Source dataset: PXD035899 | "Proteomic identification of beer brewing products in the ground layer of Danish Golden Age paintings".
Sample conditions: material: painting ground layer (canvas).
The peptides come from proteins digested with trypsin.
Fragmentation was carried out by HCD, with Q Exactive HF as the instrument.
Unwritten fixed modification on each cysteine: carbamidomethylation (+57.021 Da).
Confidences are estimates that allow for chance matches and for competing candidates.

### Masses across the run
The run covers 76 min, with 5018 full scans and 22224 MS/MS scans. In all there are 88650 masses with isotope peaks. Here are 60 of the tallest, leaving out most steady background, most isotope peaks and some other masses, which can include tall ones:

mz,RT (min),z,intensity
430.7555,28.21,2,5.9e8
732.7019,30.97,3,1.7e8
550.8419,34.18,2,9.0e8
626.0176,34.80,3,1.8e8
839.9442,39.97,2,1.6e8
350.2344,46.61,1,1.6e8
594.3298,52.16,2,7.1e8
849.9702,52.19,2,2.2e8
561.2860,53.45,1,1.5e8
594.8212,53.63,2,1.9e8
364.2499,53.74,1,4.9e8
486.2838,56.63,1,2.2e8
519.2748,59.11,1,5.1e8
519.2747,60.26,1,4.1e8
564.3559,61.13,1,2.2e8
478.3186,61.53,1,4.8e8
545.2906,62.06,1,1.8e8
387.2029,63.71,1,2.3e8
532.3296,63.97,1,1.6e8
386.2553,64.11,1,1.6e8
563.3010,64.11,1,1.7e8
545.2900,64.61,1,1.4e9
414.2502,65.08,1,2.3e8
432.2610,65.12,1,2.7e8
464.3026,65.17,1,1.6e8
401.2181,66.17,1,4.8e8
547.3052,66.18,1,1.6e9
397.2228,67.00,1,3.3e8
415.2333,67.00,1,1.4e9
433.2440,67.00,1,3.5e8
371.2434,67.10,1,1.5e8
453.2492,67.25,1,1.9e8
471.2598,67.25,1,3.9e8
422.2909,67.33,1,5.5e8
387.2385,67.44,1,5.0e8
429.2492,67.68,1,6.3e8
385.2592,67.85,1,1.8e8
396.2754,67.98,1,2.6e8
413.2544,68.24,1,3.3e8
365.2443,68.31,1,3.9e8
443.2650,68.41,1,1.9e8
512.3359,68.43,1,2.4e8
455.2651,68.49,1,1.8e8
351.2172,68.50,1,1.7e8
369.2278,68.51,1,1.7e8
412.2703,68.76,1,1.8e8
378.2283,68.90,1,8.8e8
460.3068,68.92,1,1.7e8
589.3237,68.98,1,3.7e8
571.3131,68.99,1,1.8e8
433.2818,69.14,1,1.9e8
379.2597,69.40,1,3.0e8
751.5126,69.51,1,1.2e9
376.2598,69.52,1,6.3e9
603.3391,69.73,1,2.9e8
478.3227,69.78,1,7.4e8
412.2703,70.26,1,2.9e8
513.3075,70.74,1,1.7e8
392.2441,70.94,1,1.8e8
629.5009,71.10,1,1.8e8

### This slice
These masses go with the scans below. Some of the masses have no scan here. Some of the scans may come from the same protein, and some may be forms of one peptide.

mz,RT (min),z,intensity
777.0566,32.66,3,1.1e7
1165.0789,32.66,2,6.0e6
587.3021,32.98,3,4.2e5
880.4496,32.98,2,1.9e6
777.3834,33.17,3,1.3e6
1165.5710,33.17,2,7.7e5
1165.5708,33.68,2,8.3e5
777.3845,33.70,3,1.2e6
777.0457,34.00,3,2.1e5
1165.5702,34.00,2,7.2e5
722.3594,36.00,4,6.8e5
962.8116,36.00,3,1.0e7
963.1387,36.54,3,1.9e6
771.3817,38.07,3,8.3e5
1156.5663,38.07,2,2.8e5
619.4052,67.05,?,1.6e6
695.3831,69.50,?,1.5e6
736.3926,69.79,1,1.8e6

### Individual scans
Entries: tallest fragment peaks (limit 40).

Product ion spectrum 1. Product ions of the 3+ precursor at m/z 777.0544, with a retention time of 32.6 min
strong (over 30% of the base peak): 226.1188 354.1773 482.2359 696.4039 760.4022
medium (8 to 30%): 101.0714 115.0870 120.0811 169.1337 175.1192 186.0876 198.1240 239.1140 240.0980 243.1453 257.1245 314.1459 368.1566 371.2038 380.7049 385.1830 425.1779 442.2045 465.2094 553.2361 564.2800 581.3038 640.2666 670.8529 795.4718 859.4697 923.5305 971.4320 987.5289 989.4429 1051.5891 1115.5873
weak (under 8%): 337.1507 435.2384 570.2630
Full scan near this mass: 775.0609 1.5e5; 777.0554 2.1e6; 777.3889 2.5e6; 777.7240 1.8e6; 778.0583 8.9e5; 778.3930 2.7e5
Fragment ions: 175.12 = y1 +R | 435.24 = y3 +IM[+15.9949] | 564.28 = y4 +E | 760.40 = y6 +PV | 380.70 = y6^2 | 859.47 = y7 +V | 987.53 = y8 +Q | 1115.59 = y9 +Q | 670.85 = y11^2 +PQ | 257.12 = b2 +QQ | 385.18 = b3 +Q | 442.20 = b4 +G | 570.26 = b5 +Q | 989.44 = b9 | 696.40 = y6-CH4SO | 795.47 = y7-CH4SO | 923.53 = y8-CH4SO | 1051.59 = y9-CH4SO | 239.11 = b2-H2O | 240.10 = b2-NH3 | 368.16 = b3-NH3 | 425.18 = b4-NH3 | 553.24 = b5-NH3 | 640.27 = b6-NH3 | 971.43 = b9-H2O | 101.07 = a1 | 186.09 = internal QG | 198.12 = internal QP-CO | 226.12 = internal QP | 314.15 = internal QQG | 354.18 = internal QPQ | 482.24 = internal QPQQ | 581.30 = internal PQQQV | 120.08 = Imm-F
Suggested sequence: QQQGQSFGQPQQQVPVEIM[+15.9949]R
Posterior probability: 99%
Protein: Avenin-like a2 (P0CZ07, Triticum aestivum) (or a close relative)

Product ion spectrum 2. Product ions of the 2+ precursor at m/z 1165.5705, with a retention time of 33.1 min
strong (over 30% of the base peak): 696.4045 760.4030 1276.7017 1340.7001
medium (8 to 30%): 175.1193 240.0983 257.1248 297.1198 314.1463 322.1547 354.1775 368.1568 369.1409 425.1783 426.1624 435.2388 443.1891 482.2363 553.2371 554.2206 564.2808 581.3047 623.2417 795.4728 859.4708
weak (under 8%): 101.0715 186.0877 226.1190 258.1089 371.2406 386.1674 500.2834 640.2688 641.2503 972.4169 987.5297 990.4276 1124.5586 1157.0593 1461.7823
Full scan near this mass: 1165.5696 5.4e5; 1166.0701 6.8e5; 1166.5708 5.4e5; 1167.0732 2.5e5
Fragment ions: 175.12 = y1 +R | 322.15 = y2 +M[+15.9949] | 435.24 = y3 +I | 564.28 = y4 +E | 760.40 = y6 +PV | 859.47 = y7 +V | 987.53 = y8 +Q | 1340.70 = y11 +PQQ | 258.11 = b2 +QQ[+0.9840] | 386.17 = b3 +Q | 443.19 = b4 +G | 990.43 = b9 | 371.24 = y3-CH4SO | 500.28 = y4-CH4SO | 696.40 = y6-CH4SO | 795.47 = y7-CH4SO | 1276.70 = y11-CH4SO | 1461.78 = y13-CH4SO | 240.10 = b2-H2O | 368.16 = b3-H2O | 369.14 = b3-NH3 | 425.18 = b4-H2O | 426.16 = b4-NH3 | 553.24 = b5-H2O | 554.22 = b5-NH3 | 640.27 = b6-H2O | 641.25 = b6-NH3 | 972.42 = b9-H2O | 101.07 = a1 | 1157.06 = parent-NH3^2 | 186.09 = internal QG | 226.12 = internal QP | 257.12 = internal QQ | 314.15 = internal QGQ | 354.18 = internal QPQ | 482.24 = internal QPQQ | 581.30 = internal PQQQV
Suggested sequence: QQ[+0.9840]QGQSFGQPQQQVPVEIM[+15.9949]R
Posterior probability: 40%
Next best: QQQ[+0.9840]GQSFGQPQQQVPVEIM[+15.9949]R (30%); Q[+0.9840]QQGQSFGQPQQQVPVEIM[+15.9949]R (25%)
The site of the modification is ambiguous.
Protein: Avenin-like a2 (P0CZ07, Triticum aestivum) (or a close relative)

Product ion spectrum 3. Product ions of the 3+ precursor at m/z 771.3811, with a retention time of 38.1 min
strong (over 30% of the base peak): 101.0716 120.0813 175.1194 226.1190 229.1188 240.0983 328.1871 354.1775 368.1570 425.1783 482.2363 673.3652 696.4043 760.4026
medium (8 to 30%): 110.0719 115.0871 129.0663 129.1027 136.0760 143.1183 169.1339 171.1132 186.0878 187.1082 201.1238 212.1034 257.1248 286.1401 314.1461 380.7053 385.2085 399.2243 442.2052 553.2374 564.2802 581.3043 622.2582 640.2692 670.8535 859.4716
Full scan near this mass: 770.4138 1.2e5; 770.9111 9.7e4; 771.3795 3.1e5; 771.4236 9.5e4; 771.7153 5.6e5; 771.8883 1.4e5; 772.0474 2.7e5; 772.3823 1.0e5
Relative to scan 1, this peptide measures about 17.02 Da lighter. Shared peaks include scan 1's y1, y4, y6, y6^2, y7 and y11^2. Moved by the same mass: that scan's b2 to 240.10, b3 to 368.16, b4 to 425.18, b5 to 553.24.
Fragment ions: 175.12 = y1 +R | 564.28 = y4 +EIM[+15.9949] | 760.40 = y6 +PV | 380.71 = y6^2 | 859.47 = y7 +V | 670.85 = y11^2 | 240.10 = b2 +[-17.0265]-QQ | 368.16 = b3 +Q | 425.18 = b4 +G | 553.24 = b5 +Q | 640.27 = b6 +S | 696.40 = y6-CH4SO | 622.26 = b6-H2O | 212.10 = a2 | 314.15 = internal QQG | 354.18 = internal QPQ | 442.21 = internal QQGQ | 482.24 = internal QPQQ | 581.30 = internal PQQQV | 101.07 = Imm-Q | 120.08 = Imm-F
Suggested sequence: [-17.0265]-QQQGQSFGQPQQQVPVEIM[+15.9949]R
Posterior probability: 99%
Protein: Avenin-like a2 (P0CZ07, Triticum aestivum) (or a close relative)

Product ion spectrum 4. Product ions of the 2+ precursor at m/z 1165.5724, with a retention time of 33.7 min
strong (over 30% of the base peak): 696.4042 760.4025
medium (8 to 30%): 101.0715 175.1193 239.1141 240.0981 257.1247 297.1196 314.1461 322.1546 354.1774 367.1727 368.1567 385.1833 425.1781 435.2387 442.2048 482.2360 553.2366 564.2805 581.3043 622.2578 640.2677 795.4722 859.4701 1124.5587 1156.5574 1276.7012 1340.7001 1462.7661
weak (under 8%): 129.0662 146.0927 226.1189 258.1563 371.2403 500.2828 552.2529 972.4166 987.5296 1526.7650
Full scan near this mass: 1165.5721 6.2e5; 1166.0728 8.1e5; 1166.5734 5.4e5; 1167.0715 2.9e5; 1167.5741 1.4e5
Against scan 1, the neutral mass is about 0.99 Da heavier. Recurring here: that scan's b3, b4, y1, y3, y4, y6, y7 and y8.
Fragment ions: 175.12 = y1 +R | 322.15 = y2 +M[+15.9949] | 435.24 = y3 +I | 564.28 = y4 +E | 760.40 = y6 +PV | 859.47 = y7 +V | 987.53 = y8 +Q | 1340.70 = y11 +PQQ | 1526.77 = y13 +GQ[+0.9840] | 257.12 = b2 +QQ | 385.18 = b3 +Q | 442.20 = b4 +G | 258.16 = y2-CH4SO | 371.24 = y3-CH4SO | 500.28 = y4-CH4SO | 696.40 = y6-CH4SO | 795.47 = y7-CH4SO | 1276.70 = y11-CH4SO | 1462.77 = y13-CH4SO | 239.11 = b2-H2O | 240.10 = b2-NH3 | 367.17 = b3-H2O | 368.16 = b3-NH3 | 425.18 = b4-NH3 | 552.25 = b5-H2O | 553.24 = b5-NH3 | 640.27 = b6-NH3 | 972.42 = b9-H2O | 101.07 = a1 | 1156.56 = parent-H2O^2 | 226.12 = internal PQ | 314.15 = internal QQG | 354.18 = internal PQQ | 482.24 = internal PQQQ | 581.30 = internal PQQQV
Suggested sequence: QQQGQSFGQ[+0.9840]PQQQVPVEIM[+15.9949]R
Posterior probability: 95%
Protein: Avenin-like a2 (P0CZ07, Triticum aestivum) (or a close relative)

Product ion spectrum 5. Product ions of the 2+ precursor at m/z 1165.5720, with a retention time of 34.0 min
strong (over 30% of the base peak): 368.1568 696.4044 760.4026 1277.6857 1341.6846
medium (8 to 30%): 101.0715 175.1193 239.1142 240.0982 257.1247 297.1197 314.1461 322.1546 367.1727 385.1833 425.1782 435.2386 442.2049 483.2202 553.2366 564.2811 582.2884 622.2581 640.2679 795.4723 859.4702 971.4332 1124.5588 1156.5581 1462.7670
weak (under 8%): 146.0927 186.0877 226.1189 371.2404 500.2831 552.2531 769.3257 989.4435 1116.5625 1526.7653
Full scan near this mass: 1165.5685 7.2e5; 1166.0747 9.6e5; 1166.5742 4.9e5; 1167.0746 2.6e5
The same precursor as scan 4 and at about the same time. A modification may sit on another residue here, which would move the fragments between the two sites. The peaks in common include that scan's b4, y1, y2, y3, y4, y6, y7 and y13.
Fragment ions: 175.12 = y1 +R | 322.15 = y2 +M[+15.9949] | 435.24 = y3 +I | 564.28 = y4 +E | 760.40 = y6 +PV | 859.47 = y7 +V | 1116.56 = y9 +QQ[+0.9840] | 1341.68 = y11 +PQ | 1526.77 = y13 +GQ | 257.12 = b2 +QQ | 385.18 = b3 +Q | 442.20 = b4 +G | 989.44 = b9 | 371.24 = y3-CH4SO | 500.28 = y4-CH4SO | 696.40 = y6-CH4SO | 795.47 = y7-CH4SO | 1277.69 = y11-CH4SO | 1462.77 = y13-CH4SO | 239.11 = b2-H2O | 240.10 = b2-NH3 | 367.17 = b3-H2O | 368.16 = b3-NH3 | 425.18 = b4-NH3 | 552.25 = b5-H2O | 553.24 = b5-NH3 | 640.27 = b6-NH3 | 971.43 = b9-H2O | 101.07 = a1 | 1156.56 = parent-H2O^2 | 186.09 = internal QG | 226.12 = internal QP | 314.15 = internal QQG | 483.22 = internal PQQQ[+0.9840] | 582.29 = internal PQQQ[+0.9840]V
Suggested sequence: QQQGQSFGQPQQQ[+0.9840]VPVEIM[+15.9949]R
Posterior probability: 55%
Next best: QQQGQSFGQPQQ[+0.9840]QVPVEIM[+15.9949]R (40%); QQQGQSFGQPQ[+0.9840]QQVPVEIM[+15.9949]R (5%)
The site of the modification is ambiguous.
Protein: Avenin-like a2 (P0CZ07, Triticum aestivum) (or a close relative)

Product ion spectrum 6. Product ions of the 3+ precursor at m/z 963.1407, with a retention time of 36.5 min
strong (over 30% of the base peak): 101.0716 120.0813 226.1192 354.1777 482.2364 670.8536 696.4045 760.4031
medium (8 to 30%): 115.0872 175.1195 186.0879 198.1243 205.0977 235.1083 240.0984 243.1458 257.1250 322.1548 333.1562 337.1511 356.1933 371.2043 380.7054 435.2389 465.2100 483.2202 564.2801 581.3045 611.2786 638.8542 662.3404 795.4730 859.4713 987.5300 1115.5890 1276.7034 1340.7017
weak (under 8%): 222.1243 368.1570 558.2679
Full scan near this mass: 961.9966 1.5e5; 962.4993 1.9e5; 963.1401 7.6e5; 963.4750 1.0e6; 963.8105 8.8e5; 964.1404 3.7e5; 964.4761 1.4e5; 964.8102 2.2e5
Fragment ions: 175.12 = y1 +R | 322.15 = y2 +M[+15.9949] | 435.24 = y3 +I | 564.28 = y4 +E | 760.40 = y6 +PV | 380.71 = y6^2 | 859.47 = y7 +V | 987.53 = y8 +Q | 1115.59 = y9 +Q | 1340.70 = y11 +PQ | 670.85 = y11^2 | 205.10 = b2 +FG | 333.16 = b3 +Q | 558.27 = b5 +PQ | 696.40 = y6-CH4SO | 795.47 = y7-CH4SO | 1276.70 = y11-CH4SO | 638.85 = y11-CH4SO^2 | 662.34 = y11-NH3^2 | 186.09 = internal GQ | 198.12 = internal QP-CO | 226.12 = internal QP | 235.11 = internal SF | 257.13 = internal QQ | 354.18 = internal QPQ | 356.19 = internal QQV | 482.24 = internal QPQQ | 581.30 = internal PQQQV | 101.07 = Imm-Q | 120.08 = Imm-F
Suggested sequence: FGQPQQQQGQSFGQPQQQVPVEIM[+15.9949]R via the M+1 peak
Posterior probability: 45%
Next best: FGQPQQQQGQSFGQ[+0.9840]PQQQVPVEIM[+15.9949]R (10%); FGQPQQQQ[+0.9840]GQSFGQPQQQVPVEIM[+15.9949]R (10%); FGQPQQQQGQ[+0.9840]SFGQPQQQVPVEIM[+15.9949]R (10%)
Protein: Avenin-like a2 (P0CZ07, Triticum aestivum), if the peptide is right

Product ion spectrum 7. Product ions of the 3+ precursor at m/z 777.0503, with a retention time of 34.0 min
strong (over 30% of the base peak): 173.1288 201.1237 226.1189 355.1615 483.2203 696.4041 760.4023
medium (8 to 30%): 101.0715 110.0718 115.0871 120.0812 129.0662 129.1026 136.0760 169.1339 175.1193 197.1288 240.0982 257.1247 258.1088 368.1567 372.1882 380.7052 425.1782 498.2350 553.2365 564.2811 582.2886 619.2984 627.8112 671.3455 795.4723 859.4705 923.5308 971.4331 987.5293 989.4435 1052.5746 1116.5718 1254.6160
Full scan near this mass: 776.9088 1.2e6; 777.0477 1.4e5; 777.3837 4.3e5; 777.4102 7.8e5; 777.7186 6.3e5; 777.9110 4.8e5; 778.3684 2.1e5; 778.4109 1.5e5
Same precursor as scan 1. The peaks in common include scan 1's b2, b9, y1, y4, y6, y6^2, y7 and y8.
Fragment ions: 175.12 = y1 +R | 564.28 = y4 +EIM[+15.9949] | 760.40 = y6 +PV | 380.71 = y6^2 | 859.47 = y7 +V | 987.53 = y8 +Q | 257.12 = b2 +QQ | 989.44 = b9 | 696.40 = y6-CH4SO | 372.19 = y6-NH3^2 | 795.47 = y7-CH4SO | 923.53 = y8-CH4SO | 240.10 = b2-NH3 | 368.16 = b3-NH3 | 425.18 = b4-NH3 | 553.24 = b5-NH3 | 971.43 = b9-H2O | 101.07 = a1 | 120.08 = Imm-F
Suggested sequence: QQQGQSFGQPQQQVPVEIM[+15.9949]R
Posterior probability: 90%
Protein: Avenin-like a2 (P0CZ07, Triticum aestivum) (or a close relative)

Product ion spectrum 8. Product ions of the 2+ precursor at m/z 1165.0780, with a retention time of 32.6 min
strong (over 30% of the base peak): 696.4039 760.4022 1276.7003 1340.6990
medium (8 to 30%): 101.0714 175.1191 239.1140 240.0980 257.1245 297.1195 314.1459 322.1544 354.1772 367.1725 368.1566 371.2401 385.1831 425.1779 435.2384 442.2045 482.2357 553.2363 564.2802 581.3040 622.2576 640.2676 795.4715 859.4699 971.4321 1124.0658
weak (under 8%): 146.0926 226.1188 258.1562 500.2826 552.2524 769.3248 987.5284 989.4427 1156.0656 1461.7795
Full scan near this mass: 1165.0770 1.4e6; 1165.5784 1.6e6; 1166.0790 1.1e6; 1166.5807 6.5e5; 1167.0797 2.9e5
Same neutral mass as scan 1, in a different charge state and at about the same time. Recurring here: that scan's b4, b9, y1, y3, y4, y6, y7 and y8.
Fragment ions: 175.12 = y1 +R | 322.15 = y2 +M[+15.9949] | 435.24 = y3 +I | 564.28 = y4 +E | 760.40 = y6 +PV | 859.47 = y7 +V | 987.53 = y8 +Q | 1340.70 = y11 +PQQ | 257.12 = b2 +QQ | 385.18 = b3 +Q | 442.20 = b4 +G | 989.44 = b9 | 258.16 = y2-CH4SO | 371.24 = y3-CH4SO | 500.28 = y4-CH4SO | 696.40 = y6-CH4SO | 795.47 = y7-CH4SO | 1276.70 = y11-CH4SO | 1461.78 = y13-CH4SO | 239.11 = b2-H2O | 240.10 = b2-NH3 | 367.17 = b3-H2O | 368.16 = b3-NH3 | 425.18 = b4-NH3 | 552.25 = b5-H2O | 553.24 = b5-NH3 | 640.27 = b6-NH3 | 971.43 = b9-H2O | 101.07 = a1 | 1156.07 = parent-H2O^2 | 226.12 = internal QP | 314.15 = internal QQG | 354.18 = internal QPQ | 482.24 = internal QPQQ | 581.30 = internal PQQQV
Suggested sequence: QQQGQSFGQPQQQVPVEIM[+15.9949]R
Posterior probability: 99%
Protein: Avenin-like a2 (P0CZ07, Triticum aestivum) (or a close relative)

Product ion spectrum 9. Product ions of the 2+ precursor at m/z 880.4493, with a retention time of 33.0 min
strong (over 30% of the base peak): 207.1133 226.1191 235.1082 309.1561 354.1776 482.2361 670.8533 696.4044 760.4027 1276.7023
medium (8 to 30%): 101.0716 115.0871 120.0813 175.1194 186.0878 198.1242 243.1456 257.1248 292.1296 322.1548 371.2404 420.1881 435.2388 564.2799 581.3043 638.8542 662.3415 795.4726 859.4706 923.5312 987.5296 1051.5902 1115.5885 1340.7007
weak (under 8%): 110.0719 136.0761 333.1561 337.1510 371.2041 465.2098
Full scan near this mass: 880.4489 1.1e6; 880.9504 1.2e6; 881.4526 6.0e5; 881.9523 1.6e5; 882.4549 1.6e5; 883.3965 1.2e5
Against scan 7, this peptide measures about 569.25 Da lighter. Shared peaks include scan 7's y1, y4, y6, y7 and y8. Shifted by that mass: that scan's b9 to 420.19 (b4 here).
Fragment ions: 175.12 = y1 +R | 322.15 = y2 +M[+15.9949] | 435.24 = y3 +I | 564.28 = y4 +E | 760.40 = y6 +PV | 859.47 = y7 +V | 987.53 = y8 +Q | 1115.59 = y9 +Q | 1340.70 = y11 +PQ | 670.85 = y11^2 | 235.11 = b2 +SF | 292.13 = b3 +G | 420.19 = b4 +Q | 371.24 = y3-CH4SO | 696.40 = y6-CH4SO | 795.47 = y7-CH4SO | 923.53 = y8-CH4SO | 1051.59 = y9-CH4SO | 1276.70 = y11-CH4SO | 638.85 = y11-CH4SO^2 | 662.34 = y11-NH3^2 | 207.11 = a2 | 186.09 = internal GQ | 198.12 = internal QP-CO | 226.12 = internal QP | 257.12 = internal QQ | 333.16 = internal FGQ | 354.18 = internal QPQ | 482.24 = internal QPQQ | 581.30 = internal PQQQV | 101.07 = Imm-Q | 120.08 = Imm-F
Suggested sequence: SFGQPQQQVPVEIM[+15.9949]R
Posterior probability: 99%
Protein: Avenin-like a2 (P0CZ07, Triticum aestivum) (or a close relative)

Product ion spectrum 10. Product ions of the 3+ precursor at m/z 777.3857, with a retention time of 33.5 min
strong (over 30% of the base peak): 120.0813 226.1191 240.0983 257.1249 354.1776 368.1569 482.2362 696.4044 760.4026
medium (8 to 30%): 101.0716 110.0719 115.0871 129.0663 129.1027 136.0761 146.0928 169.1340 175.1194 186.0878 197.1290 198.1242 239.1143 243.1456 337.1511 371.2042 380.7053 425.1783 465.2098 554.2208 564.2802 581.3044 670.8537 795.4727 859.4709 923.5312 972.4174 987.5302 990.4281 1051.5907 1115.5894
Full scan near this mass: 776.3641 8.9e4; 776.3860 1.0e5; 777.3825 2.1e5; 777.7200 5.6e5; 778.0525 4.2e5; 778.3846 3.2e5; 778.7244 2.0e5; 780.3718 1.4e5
The same neutral mass as scan 4, at another charge and at about the same time. A modification may sit on another residue here, which would move the fragments between the two sites. The peaks in common include that scan's b2, y1, y4, y6, y7 and y8.
Fragment ions: 175.12 = y1 +R | 564.28 = y4 +EIM[+15.9949] | 760.40 = y6 +PV | 380.71 = y6^2 | 859.47 = y7 +V | 987.53 = y8 +Q | 1115.59 = y9 +Q | 670.85 = y11^2 +PQ | 257.12 = b2 +QQ | 990.43 = b9 | 696.40 = y6-CH4SO | 795.47 = y7-CH4SO | 923.53 = y8-CH4SO | 1051.59 = y9-CH4SO | 239.11 = b2-H2O | 240.10 = b2-NH3 | 368.16 = b3-NH3 | 425.18 = b4-NH3 | 554.22 = b5-NH3 | 972.42 = b9-H2O | 101.07 = a1 | 169.13 = internal VP-CO | 186.09 = internal QG | 197.13 = internal VP | 198.12 = internal QP-CO | 226.12 = internal QP | 354.18 = internal QPQ | 482.24 = internal QPQQ | 581.30 = internal PQQQV | 120.08 = Imm-F
Suggested sequence: QQQGQ[+0.9840]SFGQPQQQVPVEIM[+15.9949]R
Posterior probability: 60%
Next best: QQQ[+0.9840]GQSFGQPQQQVPVEIM[+15.9949]R (20%); QQQGQSFGQ[+0.9840]PQQQVPVEIM[+15.9949]R (5%)
The site of the modification is ambiguous.
Protein: Avenin-like a2 (P0CZ07, Triticum aestivum) (or a close relative)

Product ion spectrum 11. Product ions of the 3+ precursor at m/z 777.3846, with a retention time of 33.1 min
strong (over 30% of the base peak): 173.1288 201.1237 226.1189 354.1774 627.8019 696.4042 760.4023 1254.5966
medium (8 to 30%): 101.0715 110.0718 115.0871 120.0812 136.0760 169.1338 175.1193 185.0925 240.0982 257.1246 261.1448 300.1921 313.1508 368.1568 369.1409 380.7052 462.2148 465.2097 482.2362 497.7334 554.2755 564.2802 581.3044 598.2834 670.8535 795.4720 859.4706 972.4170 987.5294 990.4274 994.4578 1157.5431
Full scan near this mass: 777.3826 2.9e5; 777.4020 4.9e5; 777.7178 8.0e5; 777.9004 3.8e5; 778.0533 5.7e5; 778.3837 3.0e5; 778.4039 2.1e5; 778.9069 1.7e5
Fragment ions: 175.12 = y1 +R | 564.28 = y4 +EIM[+15.9949] | 760.40 = y6 +PV | 380.71 = y6^2 | 859.47 = y7 +V | 987.53 = y8 +Q | 670.85 = y11^2 +PQQ | 257.12 = b2 +QQ | 990.43 = b9 | 696.40 = y6-CH4SO | 795.47 = y7-CH4SO | 240.10 = b2-NH3 | 368.16 = b3-H2O | 369.14 = b3-NH3 | 972.42 = b9-H2O | 101.07 = a1 | 354.18 = internal QPQ | 482.24 = internal QPQQ | 581.30 = internal PQQQV | 120.08 = Imm-F
Suggested sequence: QQQ[+0.9840]GQSFGQPQQQVPVEIM[+15.9949]R
Posterior probability: 45%
Next best: QQQGQ[+0.9840]SFGQPQQQVPVEIM[+15.9949]R (10%); QQQGQSFGQ[+0.9840]PQQQVPVEIM[+15.9949]R (10%); Q[+0.9840]QQGQSFGQPQQQVPVEIM[+15.9949]R (10%)
The site of the modification is ambiguous.
Protein: Avenin-like a2 (P0CZ07, Triticum aestivum) (or a close relative), if the peptide is right

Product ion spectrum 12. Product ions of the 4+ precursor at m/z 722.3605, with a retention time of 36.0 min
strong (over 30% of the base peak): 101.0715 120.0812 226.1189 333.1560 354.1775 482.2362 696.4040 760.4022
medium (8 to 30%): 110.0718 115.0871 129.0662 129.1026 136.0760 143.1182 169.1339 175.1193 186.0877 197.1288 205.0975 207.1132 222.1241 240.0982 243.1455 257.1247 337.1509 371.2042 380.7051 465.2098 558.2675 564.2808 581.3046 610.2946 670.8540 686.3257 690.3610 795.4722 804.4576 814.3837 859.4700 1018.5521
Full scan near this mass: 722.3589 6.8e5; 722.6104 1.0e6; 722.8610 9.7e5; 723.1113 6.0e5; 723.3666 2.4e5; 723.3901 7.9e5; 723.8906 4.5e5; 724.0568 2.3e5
Compared with scan 8, this peptide measures about 557.27 Da heavier. Recurring here: that scan's y1, y4, y6 and y7. Shifted by that mass: scan 8's b2 to 814.38 (b7 here).
Fragment ions: 175.12 = y1 +R | 564.28 = y4 +EIM[+15.9949] | 760.40 = y6 +PV | 380.71 = y6^2 | 859.47 = y7 +V | 670.85 = y11^2 | 205.10 = b2 +FG | 333.16 = b3 +Q | 558.27 = b5 +PQ | 686.33 = b6 +Q | 814.38 = b7 +Q | 696.40 = y6-CH4SO | 795.47 = y7-CH4SO | 354.18 = internal QPQ | 482.24 = internal QPQQ | 581.30 = internal PQQQV | 610.29 = internal PQQQQ | 101.07 = Imm-Q | 120.08 = Imm-F
Suggested sequence: FGQPQQQQGQSFGQPQQQVPVEIM[+15.9949]R
Posterior probability: 90%
Protein: Avenin-like a2 (P0CZ07, Triticum aestivum)

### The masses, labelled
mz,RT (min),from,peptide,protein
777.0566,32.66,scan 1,QQQGQSFGQPQQQVPVEIM[+15.9949]R,Avenin-like a2 (P0CZ07) (or a close relative)
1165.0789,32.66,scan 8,QQQGQSFGQPQQQVPVEIM[+15.9949]R,Avenin-like a2 (P0CZ07) (or a close relative)
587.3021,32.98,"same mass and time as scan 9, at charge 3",SFGQPQQQVPVEIM[+15.9949]R,Avenin-like a2 (P0CZ07) (or a close relative)
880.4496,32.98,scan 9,SFGQPQQQVPVEIM[+15.9949]R,Avenin-like a2 (P0CZ07) (or a close relative)
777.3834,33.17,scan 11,QQQ[+0.9840]GQSFGQPQQQVPVEIM[+15.9949]R (only a guess),"Avenin-like a2 (P0CZ07) (or a close relative), if the peptide is right"
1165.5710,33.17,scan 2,QQ[+0.9840]QGQSFGQPQQQVPVEIM[+15.9949]R (site uncertain),Avenin-like a2 (P0CZ07) (or a close relative)
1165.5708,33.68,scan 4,QQQGQSFGQ[+0.9840]PQQQVPVEIM[+15.9949]R,Avenin-like a2 (P0CZ07) (or a close relative)
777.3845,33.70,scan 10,QQQGQ[+0.9840]SFGQPQQQVPVEIM[+15.9949]R (site uncertain),Avenin-like a2 (P0CZ07) (or a close relative)
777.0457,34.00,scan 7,QQQGQSFGQPQQQVPVEIM[+15.9949]R,Avenin-like a2 (P0CZ07) (or a close relative)
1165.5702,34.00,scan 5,QQQGQSFGQPQQQ[+0.9840]VPVEIM[+15.9949]R (site uncertain),Avenin-like a2 (P0CZ07) (or a close relative)
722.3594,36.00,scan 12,FGQPQQQQGQSFGQPQQQVPVEIM[+15.9949]R,Avenin-like a2 (P0CZ07)
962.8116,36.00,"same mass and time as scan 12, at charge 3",FGQPQQQQGQSFGQPQQQVPVEIM[+15.9949]R,Avenin-like a2 (P0CZ07)
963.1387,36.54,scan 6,FGQPQQQQGQSFGQPQQQVPVEIM[+15.9949]R via the M+1 peak (only a guess),"Avenin-like a2 (P0CZ07), if the peptide is right"
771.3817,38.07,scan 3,[-17.0265]-QQQGQSFGQPQQQVPVEIM[+15.9949]R,Avenin-like a2 (P0CZ07) (or a close relative)
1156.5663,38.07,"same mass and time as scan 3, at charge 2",[-17.0265]-QQQGQSFGQPQQQVPVEIM[+15.9949]R,Avenin-like a2 (P0CZ07) (or a close relative)
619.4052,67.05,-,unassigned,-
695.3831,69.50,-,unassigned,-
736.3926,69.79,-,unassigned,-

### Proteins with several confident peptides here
- Scans 1, 2, 3, 4, 5, 7, 8, 9, 10 and 12: 3 peptides of Avenin-like a2 (P0CZ07, Triticum aestivum). These scans cover residues 111-135 of its 179 residues. 2 of the peptides could also come from a close relative. Scans 6 and 11 may belong here too.